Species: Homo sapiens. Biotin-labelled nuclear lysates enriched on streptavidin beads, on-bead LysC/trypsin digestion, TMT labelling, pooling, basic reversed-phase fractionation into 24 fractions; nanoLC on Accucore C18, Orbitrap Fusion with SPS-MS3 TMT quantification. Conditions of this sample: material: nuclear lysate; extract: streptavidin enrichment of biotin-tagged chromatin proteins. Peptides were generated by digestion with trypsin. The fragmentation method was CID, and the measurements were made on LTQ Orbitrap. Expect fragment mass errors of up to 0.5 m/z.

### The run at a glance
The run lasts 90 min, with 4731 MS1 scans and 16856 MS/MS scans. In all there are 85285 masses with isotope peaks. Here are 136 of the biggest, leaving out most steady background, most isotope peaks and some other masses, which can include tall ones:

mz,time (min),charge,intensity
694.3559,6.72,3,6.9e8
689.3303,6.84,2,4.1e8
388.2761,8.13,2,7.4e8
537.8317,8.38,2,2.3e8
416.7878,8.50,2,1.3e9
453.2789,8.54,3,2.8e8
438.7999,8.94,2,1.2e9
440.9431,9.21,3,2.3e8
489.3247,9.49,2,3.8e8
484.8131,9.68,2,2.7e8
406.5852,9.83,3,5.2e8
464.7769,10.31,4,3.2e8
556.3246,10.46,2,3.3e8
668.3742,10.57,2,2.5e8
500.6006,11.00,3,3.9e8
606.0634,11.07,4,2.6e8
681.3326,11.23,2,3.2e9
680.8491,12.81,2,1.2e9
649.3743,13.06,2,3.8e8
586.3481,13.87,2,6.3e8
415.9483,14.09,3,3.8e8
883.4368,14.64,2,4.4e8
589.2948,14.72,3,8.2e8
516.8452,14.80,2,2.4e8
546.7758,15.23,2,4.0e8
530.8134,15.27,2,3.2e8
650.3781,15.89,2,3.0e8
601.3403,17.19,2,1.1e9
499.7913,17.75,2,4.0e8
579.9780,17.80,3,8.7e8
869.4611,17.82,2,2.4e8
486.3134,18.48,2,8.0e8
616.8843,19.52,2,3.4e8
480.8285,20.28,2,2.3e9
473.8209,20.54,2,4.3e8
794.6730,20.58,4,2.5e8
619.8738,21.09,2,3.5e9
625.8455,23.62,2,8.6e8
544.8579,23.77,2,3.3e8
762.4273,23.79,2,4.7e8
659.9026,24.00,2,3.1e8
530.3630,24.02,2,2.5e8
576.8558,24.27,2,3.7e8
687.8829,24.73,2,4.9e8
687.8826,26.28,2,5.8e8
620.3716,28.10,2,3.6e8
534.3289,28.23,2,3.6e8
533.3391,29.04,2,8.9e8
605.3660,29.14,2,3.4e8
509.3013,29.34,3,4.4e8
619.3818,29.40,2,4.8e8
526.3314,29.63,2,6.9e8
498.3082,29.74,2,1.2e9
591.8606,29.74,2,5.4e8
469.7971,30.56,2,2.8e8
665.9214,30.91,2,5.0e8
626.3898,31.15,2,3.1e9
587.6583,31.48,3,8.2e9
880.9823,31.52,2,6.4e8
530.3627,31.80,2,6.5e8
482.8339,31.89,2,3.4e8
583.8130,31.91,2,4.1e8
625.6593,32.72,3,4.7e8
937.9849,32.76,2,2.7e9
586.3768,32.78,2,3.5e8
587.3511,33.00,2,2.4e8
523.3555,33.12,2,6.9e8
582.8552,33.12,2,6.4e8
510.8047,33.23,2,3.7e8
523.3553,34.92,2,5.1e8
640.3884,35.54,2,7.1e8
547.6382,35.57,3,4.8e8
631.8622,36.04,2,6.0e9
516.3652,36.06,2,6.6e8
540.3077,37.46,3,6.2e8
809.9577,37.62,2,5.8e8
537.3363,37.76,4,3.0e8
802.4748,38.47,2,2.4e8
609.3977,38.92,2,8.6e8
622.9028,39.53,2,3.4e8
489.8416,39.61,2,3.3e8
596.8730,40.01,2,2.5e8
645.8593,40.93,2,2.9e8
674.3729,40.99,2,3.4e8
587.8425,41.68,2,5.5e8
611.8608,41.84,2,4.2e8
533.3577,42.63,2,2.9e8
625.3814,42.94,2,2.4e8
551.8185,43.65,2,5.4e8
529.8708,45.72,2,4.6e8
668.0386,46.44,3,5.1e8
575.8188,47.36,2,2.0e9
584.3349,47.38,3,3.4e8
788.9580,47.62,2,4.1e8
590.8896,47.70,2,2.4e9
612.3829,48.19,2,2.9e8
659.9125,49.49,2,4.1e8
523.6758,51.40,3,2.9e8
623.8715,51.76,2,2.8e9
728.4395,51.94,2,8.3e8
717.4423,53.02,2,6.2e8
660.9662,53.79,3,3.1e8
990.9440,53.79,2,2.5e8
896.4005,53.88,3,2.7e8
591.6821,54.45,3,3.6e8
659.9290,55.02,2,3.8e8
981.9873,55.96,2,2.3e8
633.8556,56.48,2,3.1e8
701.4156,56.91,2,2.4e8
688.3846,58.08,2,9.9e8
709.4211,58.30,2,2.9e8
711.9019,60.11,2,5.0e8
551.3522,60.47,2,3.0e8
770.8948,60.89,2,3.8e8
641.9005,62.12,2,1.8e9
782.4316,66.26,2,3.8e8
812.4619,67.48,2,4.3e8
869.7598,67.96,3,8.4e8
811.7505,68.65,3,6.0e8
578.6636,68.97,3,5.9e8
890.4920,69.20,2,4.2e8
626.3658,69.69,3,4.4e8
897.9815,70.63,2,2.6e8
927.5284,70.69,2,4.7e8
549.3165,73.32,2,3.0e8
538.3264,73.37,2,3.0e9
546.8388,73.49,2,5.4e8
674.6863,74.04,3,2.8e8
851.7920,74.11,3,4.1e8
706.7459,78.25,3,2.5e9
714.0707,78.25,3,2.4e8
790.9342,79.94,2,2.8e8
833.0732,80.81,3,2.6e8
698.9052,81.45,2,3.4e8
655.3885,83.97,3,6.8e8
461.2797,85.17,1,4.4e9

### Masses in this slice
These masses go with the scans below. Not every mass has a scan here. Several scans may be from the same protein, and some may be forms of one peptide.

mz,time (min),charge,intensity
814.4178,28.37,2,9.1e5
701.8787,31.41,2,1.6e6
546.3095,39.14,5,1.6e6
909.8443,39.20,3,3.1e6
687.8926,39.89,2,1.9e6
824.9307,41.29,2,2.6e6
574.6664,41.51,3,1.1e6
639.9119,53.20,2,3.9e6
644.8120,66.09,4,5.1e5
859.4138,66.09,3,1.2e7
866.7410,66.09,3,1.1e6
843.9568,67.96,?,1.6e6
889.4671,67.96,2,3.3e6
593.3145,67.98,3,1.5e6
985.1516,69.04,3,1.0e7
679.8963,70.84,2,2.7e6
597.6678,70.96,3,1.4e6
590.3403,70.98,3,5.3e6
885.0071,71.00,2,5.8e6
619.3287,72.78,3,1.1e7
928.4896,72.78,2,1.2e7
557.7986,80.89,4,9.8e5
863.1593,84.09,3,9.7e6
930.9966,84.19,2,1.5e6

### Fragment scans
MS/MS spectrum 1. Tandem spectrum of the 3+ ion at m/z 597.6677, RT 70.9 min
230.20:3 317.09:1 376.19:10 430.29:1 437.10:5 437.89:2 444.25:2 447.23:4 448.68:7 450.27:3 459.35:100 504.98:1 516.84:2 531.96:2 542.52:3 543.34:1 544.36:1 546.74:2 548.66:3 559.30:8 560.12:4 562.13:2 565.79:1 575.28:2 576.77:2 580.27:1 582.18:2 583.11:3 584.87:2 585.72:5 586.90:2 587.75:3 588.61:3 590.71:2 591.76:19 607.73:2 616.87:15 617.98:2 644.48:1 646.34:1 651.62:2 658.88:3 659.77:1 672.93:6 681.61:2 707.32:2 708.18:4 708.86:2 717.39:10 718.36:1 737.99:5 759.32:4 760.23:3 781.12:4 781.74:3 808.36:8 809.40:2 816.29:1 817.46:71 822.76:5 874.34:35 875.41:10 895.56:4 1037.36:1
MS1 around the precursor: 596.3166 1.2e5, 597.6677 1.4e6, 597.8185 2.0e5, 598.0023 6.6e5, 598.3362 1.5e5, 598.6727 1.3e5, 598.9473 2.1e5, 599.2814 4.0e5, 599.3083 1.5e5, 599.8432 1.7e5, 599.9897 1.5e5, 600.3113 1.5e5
Peptide candidates:
  (tmt)-SLESLDTSLFAK(tmt) with a sodium ion in place of a proton (+21.982 Da); the site is not settled (prob. 90%)
Protein: Splicing factor 3A subunit 3 (SF3A3, Q12874)
Assigned peaks: precursor-H2O^3+ 591.76, y9^2+ 616.87, y1 376.19, b3 559.30, y11^2+ 737.99, b3 iso1 560.12, y2 447.23, b5 759.32, y6 895.56, y7^2+ 516.84

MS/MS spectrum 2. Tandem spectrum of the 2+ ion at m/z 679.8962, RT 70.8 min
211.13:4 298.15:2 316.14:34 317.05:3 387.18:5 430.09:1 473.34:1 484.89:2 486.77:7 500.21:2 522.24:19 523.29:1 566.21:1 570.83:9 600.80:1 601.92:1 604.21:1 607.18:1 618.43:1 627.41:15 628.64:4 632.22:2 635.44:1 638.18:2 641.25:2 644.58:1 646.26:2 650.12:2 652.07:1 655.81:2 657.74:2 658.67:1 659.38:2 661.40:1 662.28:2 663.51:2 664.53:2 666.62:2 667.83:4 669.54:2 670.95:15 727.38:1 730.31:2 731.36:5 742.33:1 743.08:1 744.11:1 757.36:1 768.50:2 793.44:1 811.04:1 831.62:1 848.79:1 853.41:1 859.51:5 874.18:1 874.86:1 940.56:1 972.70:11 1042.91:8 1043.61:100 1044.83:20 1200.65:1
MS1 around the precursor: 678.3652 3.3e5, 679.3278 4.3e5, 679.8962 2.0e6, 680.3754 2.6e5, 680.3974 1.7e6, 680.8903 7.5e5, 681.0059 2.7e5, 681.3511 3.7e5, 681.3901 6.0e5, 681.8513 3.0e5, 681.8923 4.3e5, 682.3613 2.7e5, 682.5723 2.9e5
Peptide candidates:
  (tmt)-SPAFVQLAPLS (prob. 99%)
Protein: Host cell factor 1 (HCFC1, P51610)
Assigned peaks: b8 1043.61, y3 316.14, precursor-H2O^2+ 670.95, b7 972.70, y10 1042.91, b5 731.36, b6 859.51, y4 387.18, y3-H2O 298.15

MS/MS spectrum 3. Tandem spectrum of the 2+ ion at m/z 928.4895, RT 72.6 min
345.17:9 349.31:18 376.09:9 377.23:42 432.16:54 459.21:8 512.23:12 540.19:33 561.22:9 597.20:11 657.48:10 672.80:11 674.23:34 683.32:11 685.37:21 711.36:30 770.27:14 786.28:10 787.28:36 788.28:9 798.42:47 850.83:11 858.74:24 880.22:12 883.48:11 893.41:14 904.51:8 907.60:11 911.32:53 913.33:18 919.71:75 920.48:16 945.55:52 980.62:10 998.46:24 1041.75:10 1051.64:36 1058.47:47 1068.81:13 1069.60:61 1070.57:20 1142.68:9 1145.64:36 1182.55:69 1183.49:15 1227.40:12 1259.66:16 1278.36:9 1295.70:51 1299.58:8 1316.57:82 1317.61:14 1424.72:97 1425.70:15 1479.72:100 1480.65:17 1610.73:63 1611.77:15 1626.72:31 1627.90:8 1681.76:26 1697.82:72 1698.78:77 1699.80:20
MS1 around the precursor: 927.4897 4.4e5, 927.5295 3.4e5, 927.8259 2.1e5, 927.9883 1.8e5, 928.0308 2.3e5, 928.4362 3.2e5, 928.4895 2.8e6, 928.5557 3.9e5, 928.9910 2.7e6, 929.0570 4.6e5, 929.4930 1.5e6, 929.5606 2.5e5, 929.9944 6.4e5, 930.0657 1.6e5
Peptide candidates:
  (tmt)-FYGNSLSAILEGEAR (prob. 99%)
Protein: Oxysterol-binding protein-related protein 8 (OSBPL8, Q9BZF1)
Assigned peaks: y14 1479.72, b11 1424.72, y13 1316.57, precursor-H2O^2+ 919.71, b9 1182.55, b13 1610.73, b8 1069.60, y4 432.16, b6 911.32, y9 945.55, b10 1295.70, b5 798.42, y10 1058.47, b1 377.23, y7 787.28, y11 1145.64, y6 674.23, b2 540.19, b4 711.36, b14 1681.76, b7 998.46, b8 iso1 1070.57, a1 349.31, y14 iso1 1480.65, y12 1259.66, b9 iso1 1183.49, b11 iso1 1425.70, b13 iso1 1611.77, y13 iso1 1317.61, b6-H2O 893.41, a5 or y7-NH3 770.27, a2 512.23, a4 683.32, a6 883.48, b3 597.20, y5 561.22, y7 iso1 788.28, y13-NH3 1299.58

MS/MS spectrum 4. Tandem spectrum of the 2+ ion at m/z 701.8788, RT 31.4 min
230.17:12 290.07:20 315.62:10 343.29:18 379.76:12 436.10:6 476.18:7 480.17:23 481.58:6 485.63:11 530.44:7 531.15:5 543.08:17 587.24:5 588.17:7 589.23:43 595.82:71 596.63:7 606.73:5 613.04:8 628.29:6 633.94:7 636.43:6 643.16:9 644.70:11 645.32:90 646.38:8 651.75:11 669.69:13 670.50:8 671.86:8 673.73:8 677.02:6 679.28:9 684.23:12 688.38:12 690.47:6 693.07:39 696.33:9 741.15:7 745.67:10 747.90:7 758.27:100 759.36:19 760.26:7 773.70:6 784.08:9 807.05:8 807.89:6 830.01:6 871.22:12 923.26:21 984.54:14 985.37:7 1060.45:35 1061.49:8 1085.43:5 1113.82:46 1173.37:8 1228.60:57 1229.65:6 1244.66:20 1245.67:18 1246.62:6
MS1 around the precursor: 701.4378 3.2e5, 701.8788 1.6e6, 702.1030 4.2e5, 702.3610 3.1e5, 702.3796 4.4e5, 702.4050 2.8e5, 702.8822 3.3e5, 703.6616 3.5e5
Peptide candidates:
  (tmt)-LHYDILEDR (prob. 99%)
Protein: SHC SH2 domain-binding protein 1 (SHCBP1, Q8NEM2)
Assigned peaks: b4 758.27, y5 645.32, b8 1228.60, b7 1113.82, precursor-H2O^2+ 693.07, y8 1060.45, b2 480.17, y7 923.26, y2 290.07, b4 iso1 759.36, b1 343.29, b6 984.54, b4^2+ 379.76, b5 871.22, b3 643.16, y5 iso1 646.38, y8 iso1 1061.49, b6 iso1 985.37, b8 iso1 1229.65, y5-NH3 628.29

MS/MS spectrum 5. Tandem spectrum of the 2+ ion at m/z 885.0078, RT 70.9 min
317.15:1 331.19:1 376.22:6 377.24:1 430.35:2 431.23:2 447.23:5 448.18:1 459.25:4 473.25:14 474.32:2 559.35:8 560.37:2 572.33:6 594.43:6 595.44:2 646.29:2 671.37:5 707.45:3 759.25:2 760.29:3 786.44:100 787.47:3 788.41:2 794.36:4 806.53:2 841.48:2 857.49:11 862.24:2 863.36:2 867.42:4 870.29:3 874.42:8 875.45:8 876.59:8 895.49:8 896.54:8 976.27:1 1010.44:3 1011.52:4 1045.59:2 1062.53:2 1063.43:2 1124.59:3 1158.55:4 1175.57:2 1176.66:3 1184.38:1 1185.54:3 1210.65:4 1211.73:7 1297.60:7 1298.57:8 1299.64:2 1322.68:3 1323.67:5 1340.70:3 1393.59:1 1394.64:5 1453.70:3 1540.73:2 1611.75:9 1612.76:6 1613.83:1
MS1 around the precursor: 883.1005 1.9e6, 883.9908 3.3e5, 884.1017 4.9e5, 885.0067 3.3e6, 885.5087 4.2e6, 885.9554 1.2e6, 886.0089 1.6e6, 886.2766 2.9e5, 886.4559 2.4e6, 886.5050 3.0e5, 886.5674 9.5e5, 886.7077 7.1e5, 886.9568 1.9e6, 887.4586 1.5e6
Compared with scan 1, the neutral mass is about 21.98 Da lighter. The peaks in common include scan 1's b3, y1, y2 and y6.
Peptide candidates:
  (tmt)-SLESLDTSLFAK(tmt) (prob. 99%)
Protein: Splicing factor 3A subunit 3 (SF3A3, Q12874)
Assigned peaks: b6-NH3 857.49, b3 559.35, y6 895.49, b6 874.42, y1 376.22, y3 594.43, y2 447.23, b9-NH3 1158.55, y5 794.36, y9 1210.65, y7 1010.44, y4 707.45, y3 iso1 595.44, b4 646.29, b3 iso1 560.37, b9 1175.57, b8 1062.53, y1 iso1 377.24, b1 317.15, y2 iso1 448.18

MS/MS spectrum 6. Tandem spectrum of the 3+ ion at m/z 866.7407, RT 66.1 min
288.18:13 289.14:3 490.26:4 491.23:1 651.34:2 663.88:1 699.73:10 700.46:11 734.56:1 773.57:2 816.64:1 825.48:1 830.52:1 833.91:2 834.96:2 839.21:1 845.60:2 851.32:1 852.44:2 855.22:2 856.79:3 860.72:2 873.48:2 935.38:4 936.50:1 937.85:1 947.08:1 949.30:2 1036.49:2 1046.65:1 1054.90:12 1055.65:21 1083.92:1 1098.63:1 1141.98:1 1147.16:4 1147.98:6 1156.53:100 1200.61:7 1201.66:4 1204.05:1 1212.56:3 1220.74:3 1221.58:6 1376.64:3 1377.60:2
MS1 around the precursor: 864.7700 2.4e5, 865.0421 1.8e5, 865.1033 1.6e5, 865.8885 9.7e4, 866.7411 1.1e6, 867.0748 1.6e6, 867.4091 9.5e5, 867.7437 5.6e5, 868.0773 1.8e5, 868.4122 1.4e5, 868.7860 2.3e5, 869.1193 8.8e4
Peptide candidates:
  (tmt)-SSSGSSVQSPQDFLSFTDSDLR + a sodium ion in place of a proton (+21.982 Da) (site open) (prob. 40%)
  none of these (prob. 60%)
Protein: Protein AF-10 (MLLT10, P55197), if the peptide is right
Assigned peaks: y2 288.18, b18^2+ or y19^2+ 1054.90, b12^2+ 699.73, y10 1200.61, y10 iso1 1201.66, y4 490.26, b20-H2O^2+ 1147.16, b21^2+ 1212.56

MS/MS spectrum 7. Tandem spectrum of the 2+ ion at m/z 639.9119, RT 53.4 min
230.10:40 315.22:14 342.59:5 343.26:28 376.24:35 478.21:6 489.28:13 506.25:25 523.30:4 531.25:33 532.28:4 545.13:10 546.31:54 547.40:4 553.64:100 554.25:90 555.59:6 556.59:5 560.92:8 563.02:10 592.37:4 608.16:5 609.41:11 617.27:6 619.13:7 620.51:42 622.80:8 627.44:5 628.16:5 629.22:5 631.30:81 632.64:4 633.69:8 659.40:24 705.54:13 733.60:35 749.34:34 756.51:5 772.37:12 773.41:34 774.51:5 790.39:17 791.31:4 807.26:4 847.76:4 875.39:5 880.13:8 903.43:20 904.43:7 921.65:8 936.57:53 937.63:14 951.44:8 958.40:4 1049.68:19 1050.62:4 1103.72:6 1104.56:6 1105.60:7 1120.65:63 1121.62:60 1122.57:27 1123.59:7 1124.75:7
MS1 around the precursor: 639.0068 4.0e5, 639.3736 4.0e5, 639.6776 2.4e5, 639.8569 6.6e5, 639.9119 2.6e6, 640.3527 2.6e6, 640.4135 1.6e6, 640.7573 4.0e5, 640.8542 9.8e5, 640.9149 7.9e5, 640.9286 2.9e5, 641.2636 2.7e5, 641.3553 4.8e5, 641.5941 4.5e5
Peptide candidates:
  (tmt)-LYNLGLK(tmt) (prob. 99%)
Protein: Trimethylguanosine synthase (TGS1, Q96RS0)
Assigned peaks: precursor-H2O^2+ 631.30, y3 546.31, y6 936.57, y1 376.24, y5 773.41, b1 343.26, b2 506.25, y4 659.40, b6 903.43, b5 790.39, a1 315.22, y6 iso1 937.63, y2 489.28, b5-H2O 772.37, b6 iso1 904.43, a2 478.21, y5 iso1 774.51, y5-NH3 756.51, b5 iso1 791.31, y3 iso1 547.40, a3 592.37

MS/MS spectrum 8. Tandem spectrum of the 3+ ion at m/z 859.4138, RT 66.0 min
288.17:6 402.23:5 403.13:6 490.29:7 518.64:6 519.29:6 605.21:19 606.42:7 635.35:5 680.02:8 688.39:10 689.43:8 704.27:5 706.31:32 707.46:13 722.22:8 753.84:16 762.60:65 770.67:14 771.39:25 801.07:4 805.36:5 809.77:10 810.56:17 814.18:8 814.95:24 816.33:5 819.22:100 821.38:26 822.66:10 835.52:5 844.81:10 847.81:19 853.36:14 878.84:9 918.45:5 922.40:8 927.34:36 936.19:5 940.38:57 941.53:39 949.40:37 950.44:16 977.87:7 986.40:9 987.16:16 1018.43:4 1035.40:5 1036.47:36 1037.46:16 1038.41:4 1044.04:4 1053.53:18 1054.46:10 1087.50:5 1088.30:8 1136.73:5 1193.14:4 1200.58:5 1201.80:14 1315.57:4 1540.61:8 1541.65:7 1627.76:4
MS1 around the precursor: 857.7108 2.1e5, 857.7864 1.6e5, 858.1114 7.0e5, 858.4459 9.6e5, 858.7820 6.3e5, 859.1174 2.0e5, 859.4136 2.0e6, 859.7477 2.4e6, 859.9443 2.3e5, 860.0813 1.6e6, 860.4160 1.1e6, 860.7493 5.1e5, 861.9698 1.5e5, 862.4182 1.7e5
Peptide candidates:
  (tmt)-SSSGSSVQSPQDFLSFTDSDLR (prob. 99%)
Protein: Protein AF-10 (MLLT10, P55197)
Assigned peaks: b14^2+ 819.22, b13^2+ 762.60, y8 940.38, y8 iso1 941.53, b8 949.40, b9 1036.47, y6 706.31, b7 821.38, y5 605.21, y9 1053.53, b13-H2O^2+ or b13-NH3^2+ 753.84, b8 iso1 950.44, b9 iso1 1037.46, b21^2+ 1201.80, y7 853.36, y13^2+ 770.67, y6 iso1 707.46, b14-H2O^2+ 809.77, y9 iso1 1054.46, b17^2+ 986.40, y15^2+ 878.84, y8-H2O 922.40, y14^2+ 814.18, b12-H2O^2+ 680.02, b6 or y12^2+ 722.22, y13 1540.61, y13 iso1 1541.65, y4 490.29, y2 288.17, y3 403.13, b6-H2O 704.27, y10 1200.58, y14-H2O^2+ 805.36, b16^2+ 936.19, b5 635.35, b9-H2O 1018.43, y11 1315.57, y14 1627.76

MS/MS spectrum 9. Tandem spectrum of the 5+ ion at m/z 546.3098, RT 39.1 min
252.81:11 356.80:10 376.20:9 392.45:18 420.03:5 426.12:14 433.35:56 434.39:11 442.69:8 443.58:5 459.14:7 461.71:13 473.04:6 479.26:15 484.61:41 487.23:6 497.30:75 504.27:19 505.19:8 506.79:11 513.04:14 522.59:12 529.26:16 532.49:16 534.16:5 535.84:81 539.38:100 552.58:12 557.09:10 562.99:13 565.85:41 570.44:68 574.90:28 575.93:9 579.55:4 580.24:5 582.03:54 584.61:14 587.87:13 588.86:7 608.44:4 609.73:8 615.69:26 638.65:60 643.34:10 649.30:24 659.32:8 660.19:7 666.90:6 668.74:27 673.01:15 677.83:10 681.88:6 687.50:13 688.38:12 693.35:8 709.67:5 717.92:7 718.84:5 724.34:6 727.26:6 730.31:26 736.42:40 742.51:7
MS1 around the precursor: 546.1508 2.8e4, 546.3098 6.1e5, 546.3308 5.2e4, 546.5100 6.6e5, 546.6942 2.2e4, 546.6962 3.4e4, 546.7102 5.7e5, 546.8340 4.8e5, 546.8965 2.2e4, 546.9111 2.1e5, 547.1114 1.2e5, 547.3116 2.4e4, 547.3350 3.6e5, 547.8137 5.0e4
Peptide candidates:
  (tmt)-VTGPQATTGTPLVTMRPASQAGK(tmt) (prob. 98%)
Protein: Host cell factor 1 (HCFC1, P51610)
Assigned peaks: y10^2+ 638.65, y2 433.35, y15^3+ 582.03, y3 504.27, y3^2+ 252.81, y2 iso1 434.39, y1 376.20, y3 iso1 505.19

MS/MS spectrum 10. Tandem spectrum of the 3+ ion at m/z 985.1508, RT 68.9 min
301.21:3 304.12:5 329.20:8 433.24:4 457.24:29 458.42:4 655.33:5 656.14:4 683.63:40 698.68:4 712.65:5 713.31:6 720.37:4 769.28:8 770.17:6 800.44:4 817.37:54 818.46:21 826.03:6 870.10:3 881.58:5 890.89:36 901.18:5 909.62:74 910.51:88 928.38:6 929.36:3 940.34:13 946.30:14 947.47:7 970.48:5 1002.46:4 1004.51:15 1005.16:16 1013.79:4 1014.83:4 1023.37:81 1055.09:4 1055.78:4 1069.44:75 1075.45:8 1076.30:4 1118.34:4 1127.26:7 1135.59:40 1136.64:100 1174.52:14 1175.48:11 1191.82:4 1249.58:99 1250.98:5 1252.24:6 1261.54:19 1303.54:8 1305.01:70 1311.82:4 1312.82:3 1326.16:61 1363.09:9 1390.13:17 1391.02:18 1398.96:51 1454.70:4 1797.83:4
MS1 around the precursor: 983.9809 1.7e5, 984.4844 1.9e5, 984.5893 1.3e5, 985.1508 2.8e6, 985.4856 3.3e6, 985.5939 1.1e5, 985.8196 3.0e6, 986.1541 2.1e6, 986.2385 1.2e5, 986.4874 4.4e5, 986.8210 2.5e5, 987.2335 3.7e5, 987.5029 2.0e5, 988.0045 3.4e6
Peptide candidates:
  (tmt)-VQPEPEPEPGLLLEVEEPGTEEER plus a sodium ion in place of a proton (+21.982 Da), site not determined (prob. 90%)
Protein: Proline-, glutamic acid- and leucine-rich protein 1 (PELP1, Q8IZL8)
Assigned peaks: y22^2+ 1249.58, y18^2+ 1023.37, b17^2+ 1069.44, b6 909.62, y7 817.37, b4 683.63, b14^2+ 890.89, b2 457.24, y7 iso1 818.46, b21^2+ 1261.54, b23^2+ 1390.13, b16^2+ 1004.51, y10 1174.52, y8 946.30, b15^2+ 940.34, y10 iso1 1175.48, y11 1303.54, y9 1075.45, b1 329.20, y8 iso1 947.47, b13^2+ 826.03, y8-H2O 928.38, b21-H2O^2+ 1252.24, y2 304.12, y7-NH3 800.44, b10 1311.82, y3 433.24, y6 720.37, y9 iso1 1076.30, b2 iso1 458.42, a1 301.21, b10 iso1 1312.82

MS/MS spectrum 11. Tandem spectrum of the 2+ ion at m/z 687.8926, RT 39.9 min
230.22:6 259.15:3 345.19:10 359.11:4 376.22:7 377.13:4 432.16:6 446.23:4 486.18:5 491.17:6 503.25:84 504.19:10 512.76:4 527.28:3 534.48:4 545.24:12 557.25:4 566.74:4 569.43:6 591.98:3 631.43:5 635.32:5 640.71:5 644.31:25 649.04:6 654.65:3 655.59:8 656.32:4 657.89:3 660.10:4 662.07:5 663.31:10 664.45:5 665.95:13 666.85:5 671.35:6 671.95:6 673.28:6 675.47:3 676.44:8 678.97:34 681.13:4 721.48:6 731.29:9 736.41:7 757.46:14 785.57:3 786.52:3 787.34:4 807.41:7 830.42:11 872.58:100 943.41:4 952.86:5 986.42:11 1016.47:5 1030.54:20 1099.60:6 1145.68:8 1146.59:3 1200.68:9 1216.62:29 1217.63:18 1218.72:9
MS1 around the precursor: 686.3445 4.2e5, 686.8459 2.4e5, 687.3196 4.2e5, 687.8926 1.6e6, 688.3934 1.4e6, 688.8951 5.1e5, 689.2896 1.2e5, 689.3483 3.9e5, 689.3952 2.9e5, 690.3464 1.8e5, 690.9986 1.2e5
Peptide candidates:
  (tmt)-DSLVLN(deam)NITR (prob. 99%)
Protein: Ribosomal RNA processing protein 1 homolog A (RRP1, P56182)
Assigned peaks: b6 872.58, y4 503.25, precursor-H2O^2+ 678.97, b4 644.31, y9 1030.54, b5 757.46, b3 545.24, b7 986.42, y7 830.42, y4 iso1 504.19, b1 345.19, y6 731.29, b9 1200.68, b2 432.16, b8 1099.60, y4-NH3 486.18, y8 943.41, b3-H2O 527.28, y2-NH3 259.15

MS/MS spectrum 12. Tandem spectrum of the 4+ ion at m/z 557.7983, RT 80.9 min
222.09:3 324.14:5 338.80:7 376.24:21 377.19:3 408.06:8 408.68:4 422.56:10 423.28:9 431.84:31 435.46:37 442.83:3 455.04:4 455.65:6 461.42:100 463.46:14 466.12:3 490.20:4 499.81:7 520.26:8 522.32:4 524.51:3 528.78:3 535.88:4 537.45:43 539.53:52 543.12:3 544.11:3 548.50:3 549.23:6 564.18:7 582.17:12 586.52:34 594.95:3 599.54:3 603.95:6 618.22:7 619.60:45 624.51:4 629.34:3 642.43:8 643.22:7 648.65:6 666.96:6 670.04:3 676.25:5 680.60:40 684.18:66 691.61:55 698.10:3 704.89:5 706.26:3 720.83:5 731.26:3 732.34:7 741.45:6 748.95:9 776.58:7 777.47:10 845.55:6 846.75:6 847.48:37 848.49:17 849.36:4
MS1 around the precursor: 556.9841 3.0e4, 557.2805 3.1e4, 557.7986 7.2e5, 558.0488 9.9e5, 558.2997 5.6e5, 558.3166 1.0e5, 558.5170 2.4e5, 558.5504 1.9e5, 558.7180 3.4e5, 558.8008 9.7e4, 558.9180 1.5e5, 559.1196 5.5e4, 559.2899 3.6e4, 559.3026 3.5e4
Peptide candidates:
  (tmt)-LFELDPLTGEWHYK(tmt), carrying a sodium ion in place of a proton (+21.982 Da) at an undetermined site (prob. 90%)
Protein: Oxysterol-binding protein-related protein 8 (OSBPL8, Q9BZF1)
Assigned peaks: y9^3+ 461.42, b10^2+ 684.18, y9^2+ 691.61, y2 539.53, b3 619.60, y11^3+ 537.45, b5 847.48, y7^2+ 586.52, y4^2+ 431.84, y1 376.24, b5 iso1 848.49, y10^2+ 748.95, b4 732.34, b2 490.20, y1 iso1 377.19

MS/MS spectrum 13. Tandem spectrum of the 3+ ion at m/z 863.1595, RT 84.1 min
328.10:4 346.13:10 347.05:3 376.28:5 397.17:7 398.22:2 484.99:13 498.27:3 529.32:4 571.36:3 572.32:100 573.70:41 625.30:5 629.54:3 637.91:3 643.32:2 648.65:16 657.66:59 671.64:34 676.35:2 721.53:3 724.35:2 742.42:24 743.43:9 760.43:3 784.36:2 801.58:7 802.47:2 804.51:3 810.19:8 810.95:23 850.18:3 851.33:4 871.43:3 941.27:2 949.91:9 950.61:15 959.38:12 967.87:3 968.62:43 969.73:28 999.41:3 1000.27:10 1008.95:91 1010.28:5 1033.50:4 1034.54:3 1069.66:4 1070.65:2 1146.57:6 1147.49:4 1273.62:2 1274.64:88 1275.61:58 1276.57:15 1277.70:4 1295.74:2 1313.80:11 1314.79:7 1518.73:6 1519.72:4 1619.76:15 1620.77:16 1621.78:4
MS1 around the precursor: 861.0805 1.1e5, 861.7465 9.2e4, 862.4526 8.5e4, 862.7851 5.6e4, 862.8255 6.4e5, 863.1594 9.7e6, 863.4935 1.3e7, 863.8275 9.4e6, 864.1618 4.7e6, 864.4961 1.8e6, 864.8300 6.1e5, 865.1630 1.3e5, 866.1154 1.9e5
Peptide candidates:
  (tmt)-WIFQDNLQPFTPSLVPVK(tmt) (prob. 99%)
Protein: Ligand-dependent nuclear receptor-interacting factor 1 (LRIF1, Q5T3J3)
Assigned peaks: y3 572.32, b15^2+ 1008.95, b8 1274.64, y10^2+ 657.66, b8 iso1 1275.61, y7 968.62, b7^2+ 573.70, y4 671.64, y7 iso1 969.73, b11 iso1 1620.77, y10-H2O^2+ 648.65, y7-H2O 950.61, b11 1619.76, y7^2+ 484.99, b14^2+ 959.38, y10 1313.80, b14-H2O^2+ 949.91, b11^2+ 810.19, y10 iso1 1314.79, b11-H2O^2+ 801.58, b7 1146.57, b10 1518.73, y1 376.28, b10 iso1 1519.72, b2 529.32, b7 iso1 1147.49, y8 1069.66, b6 1033.50, y11^2+ 721.53, y6 871.43, b4 804.51, b6 iso1 1034.54, b3 676.35, y8 iso1 1070.65, y10-H2O 1295.74

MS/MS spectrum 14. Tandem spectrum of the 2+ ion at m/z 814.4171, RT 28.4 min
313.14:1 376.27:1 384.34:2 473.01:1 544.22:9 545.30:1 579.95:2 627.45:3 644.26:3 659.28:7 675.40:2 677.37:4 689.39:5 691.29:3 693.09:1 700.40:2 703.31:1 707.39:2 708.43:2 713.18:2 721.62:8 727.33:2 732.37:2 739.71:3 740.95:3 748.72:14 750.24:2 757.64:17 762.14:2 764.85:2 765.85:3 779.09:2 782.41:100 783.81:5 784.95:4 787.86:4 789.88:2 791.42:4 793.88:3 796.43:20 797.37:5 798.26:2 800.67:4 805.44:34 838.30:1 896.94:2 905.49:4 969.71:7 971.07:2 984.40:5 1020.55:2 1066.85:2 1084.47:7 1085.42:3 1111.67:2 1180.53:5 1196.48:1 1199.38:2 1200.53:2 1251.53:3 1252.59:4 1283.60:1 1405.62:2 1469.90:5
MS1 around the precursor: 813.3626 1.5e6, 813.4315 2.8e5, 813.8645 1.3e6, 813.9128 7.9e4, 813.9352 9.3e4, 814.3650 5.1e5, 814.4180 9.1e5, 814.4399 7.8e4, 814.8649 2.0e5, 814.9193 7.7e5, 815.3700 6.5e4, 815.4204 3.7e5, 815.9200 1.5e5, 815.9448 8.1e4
Peptide candidates: not identified

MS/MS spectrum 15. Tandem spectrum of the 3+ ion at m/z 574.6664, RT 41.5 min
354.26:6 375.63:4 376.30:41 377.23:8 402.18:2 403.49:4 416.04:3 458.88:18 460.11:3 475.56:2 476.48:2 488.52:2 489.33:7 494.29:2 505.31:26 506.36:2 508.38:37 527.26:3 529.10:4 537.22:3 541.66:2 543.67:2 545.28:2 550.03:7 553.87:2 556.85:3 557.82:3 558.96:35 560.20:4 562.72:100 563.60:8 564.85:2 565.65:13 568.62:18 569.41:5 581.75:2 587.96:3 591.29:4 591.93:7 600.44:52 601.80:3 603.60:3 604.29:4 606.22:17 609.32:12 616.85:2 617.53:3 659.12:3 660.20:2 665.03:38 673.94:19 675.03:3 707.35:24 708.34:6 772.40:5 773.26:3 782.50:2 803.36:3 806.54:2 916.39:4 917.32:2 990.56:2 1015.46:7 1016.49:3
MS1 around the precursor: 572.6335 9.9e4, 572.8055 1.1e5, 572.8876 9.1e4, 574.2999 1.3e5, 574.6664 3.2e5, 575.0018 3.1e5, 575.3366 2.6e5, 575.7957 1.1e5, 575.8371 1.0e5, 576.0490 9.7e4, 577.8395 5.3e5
Peptide candidates:
  (tmt)-LMNSQLVTTEK(tmt) (prob. 99%)
Protein: Beta-galactoside alpha-2,6-sialyltransferase 1 (ST6GAL1, P15907)
Assigned peaks: b9-H2O^2+ 600.44, y1 376.30, b10-H2O^2+ 665.03, b7^2+ 508.38, b8^2+ 558.96, y2 505.31, y4 707.35, b10^2+ 673.94, precursor-H2O^3+ 568.62, b6^2+ 458.88, y3 606.22, b9^2+ 609.32, y1 iso1 377.23, b7 1015.46, y4 iso1 708.34, b6 916.39, b7 iso1 1016.49, b5 803.36, y2 iso1 506.36, b6 iso1 917.32, y5 806.54

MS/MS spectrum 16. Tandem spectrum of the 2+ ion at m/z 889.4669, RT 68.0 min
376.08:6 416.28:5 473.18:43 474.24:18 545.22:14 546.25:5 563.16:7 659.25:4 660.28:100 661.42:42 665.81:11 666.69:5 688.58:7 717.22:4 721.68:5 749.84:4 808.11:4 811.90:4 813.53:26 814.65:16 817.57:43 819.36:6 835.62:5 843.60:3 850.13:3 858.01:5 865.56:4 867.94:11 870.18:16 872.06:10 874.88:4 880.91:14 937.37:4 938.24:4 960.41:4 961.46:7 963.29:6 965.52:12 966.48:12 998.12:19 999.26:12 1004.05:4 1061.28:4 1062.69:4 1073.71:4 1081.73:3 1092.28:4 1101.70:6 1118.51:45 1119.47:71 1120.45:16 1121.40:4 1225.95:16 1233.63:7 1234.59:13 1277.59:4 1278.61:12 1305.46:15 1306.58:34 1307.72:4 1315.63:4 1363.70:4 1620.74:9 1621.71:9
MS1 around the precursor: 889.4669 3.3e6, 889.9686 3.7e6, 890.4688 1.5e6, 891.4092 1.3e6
Peptide candidates:
  (tmt)-WEN(deam)GTFPGWPK(tmt) (prob. 99%)
Protein: Splicing factor 3A subunit 3 (SF3A3, Q12874)
Assigned peaks: b3 660.28, b8 1119.47, y8 1118.51, y2 473.18, b3 iso1 661.42, y5 813.53, y2 iso1 474.24, b8 iso1 1120.45, y5 iso1 814.65, b9 1305.46, b2 545.22, b6 965.52, y9 1233.63, y1 376.08, b2 iso1 546.25, b1 416.28, a9 1277.59, y6 960.41, y3 659.25, a6 937.37, b4 717.22

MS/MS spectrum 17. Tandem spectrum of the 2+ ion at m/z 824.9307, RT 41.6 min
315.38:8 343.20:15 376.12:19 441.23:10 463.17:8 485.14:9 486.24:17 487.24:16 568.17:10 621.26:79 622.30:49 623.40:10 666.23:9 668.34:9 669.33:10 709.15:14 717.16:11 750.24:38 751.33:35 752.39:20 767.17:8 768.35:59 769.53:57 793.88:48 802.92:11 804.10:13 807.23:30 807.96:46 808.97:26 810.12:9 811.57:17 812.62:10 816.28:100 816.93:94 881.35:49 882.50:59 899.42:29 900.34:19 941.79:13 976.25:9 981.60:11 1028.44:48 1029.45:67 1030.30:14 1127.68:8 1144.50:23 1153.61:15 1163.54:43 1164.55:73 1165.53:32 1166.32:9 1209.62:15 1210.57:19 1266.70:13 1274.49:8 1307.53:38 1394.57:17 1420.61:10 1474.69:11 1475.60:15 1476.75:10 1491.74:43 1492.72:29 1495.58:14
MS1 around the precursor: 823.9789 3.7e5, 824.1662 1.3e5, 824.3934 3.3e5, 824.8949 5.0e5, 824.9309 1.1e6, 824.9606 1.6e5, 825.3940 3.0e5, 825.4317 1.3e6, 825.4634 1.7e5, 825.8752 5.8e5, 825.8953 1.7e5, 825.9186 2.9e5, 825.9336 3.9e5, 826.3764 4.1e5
Peptide candidates:
  (tmt)-LYDEMPPSALQR (prob. 99%)
Protein: Plakophilin-3 (PKP3, Q9Y446)
Assigned peaks: precursor-H2O^2+ 816.28, b3 621.26, y7 768.35, b5 881.35, y9 1028.44, b4 750.24, y8 899.42, b8-H2O 1144.50, y8 iso1 900.34, y4 487.24, b1 343.20, b11 1474.69

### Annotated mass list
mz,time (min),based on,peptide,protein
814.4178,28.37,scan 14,no label,-
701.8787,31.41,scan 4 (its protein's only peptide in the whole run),(tmt)-LHYDILEDR,SHCBP1 (rests on one peptide)
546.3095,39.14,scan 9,(tmt)-VTGPQATTGTPLVTMRPASQAGK(tmt),HCFC1
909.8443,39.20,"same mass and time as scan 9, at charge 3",(tmt)-VTGPQATTGTPLVTMRPASQAGK(tmt),HCFC1
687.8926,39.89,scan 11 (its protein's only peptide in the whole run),(tmt)-DSLVLN(deam)NITR,RRP1 (rests on one peptide)
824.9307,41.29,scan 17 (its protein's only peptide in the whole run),(tmt)-LYDEMPPSALQR,PKP3 (rests on one peptide)
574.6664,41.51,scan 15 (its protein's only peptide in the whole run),(tmt)-LMNSQLVTTEK(tmt),ST6GAL1 (rests on one peptide)
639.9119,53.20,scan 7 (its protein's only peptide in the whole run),(tmt)-LYNLGLK(tmt),TGS1 (rests on one peptide)
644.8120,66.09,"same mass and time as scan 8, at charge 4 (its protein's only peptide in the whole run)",(tmt)-SSSGSSVQSPQDFLSFTDSDLR,MLLT10 (rests on one peptide)
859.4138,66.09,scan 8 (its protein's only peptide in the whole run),(tmt)-SSSGSSVQSPQDFLSFTDSDLR,MLLT10 (rests on one peptide)
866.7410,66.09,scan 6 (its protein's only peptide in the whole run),(tmt)-SSSGSSVQSPQDFLSFTDSDLR + a sodium ion in place of a proton (+21.982 Da) (site open) (only a guess),"MLLT10, if the peptide is right (rests on one peptide)"
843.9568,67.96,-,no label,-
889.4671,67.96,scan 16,(tmt)-WEN(deam)GTFPGWPK(tmt),SF3A3
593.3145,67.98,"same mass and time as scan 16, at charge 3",(tmt)-WEN(deam)GTFPGWPK(tmt),SF3A3
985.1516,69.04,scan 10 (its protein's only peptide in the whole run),(tmt)-VQPEPEPEPGLLLEVEEPGTEEER with a sodium ion in place of a proton (+21.982 Da) (unlocalised),PELP1 (rests on one peptide)
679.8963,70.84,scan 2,(tmt)-SPAFVQLAPLS,HCFC1
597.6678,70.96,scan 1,"(tmt)-SLESLDTSLFAK(tmt) plus a sodium ion in place of a proton (+21.982 Da), site not determined",SF3A3
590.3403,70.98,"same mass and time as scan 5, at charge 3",(tmt)-SLESLDTSLFAK(tmt),SF3A3
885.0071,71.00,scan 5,(tmt)-SLESLDTSLFAK(tmt),SF3A3
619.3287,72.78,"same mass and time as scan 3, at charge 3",(tmt)-FYGNSLSAILEGEAR,OSBPL8
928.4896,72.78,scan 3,(tmt)-FYGNSLSAILEGEAR,OSBPL8
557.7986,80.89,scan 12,(tmt)-LFELDPLTGEWHYK(tmt) + a sodium ion in place of a proton (+21.982 Da) (site open),OSBPL8
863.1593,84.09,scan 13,(tmt)-WIFQDNLQPFTPSLVPVK(tmt),LRIF1
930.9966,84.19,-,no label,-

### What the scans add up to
- Scans 1, 5 and 16: 2 peptides of Splicing factor 3A subunit 3 (SF3A3, Q12874). These scans cover residues 221-231 and 292-303 of its 501 residues.
- Scans 2 and 9: 2 peptides of Host cell factor 1 (HCFC1, P51610). These scans cover residues 489-511 and 1205-1215 of its 2035 residues.
- Scans 3 and 12: 2 peptides of Oxysterol-binding protein-related protein 8 (OSBPL8, Q9BZF1). These scans cover residues 542-556 and 731-744 of its 889 residues.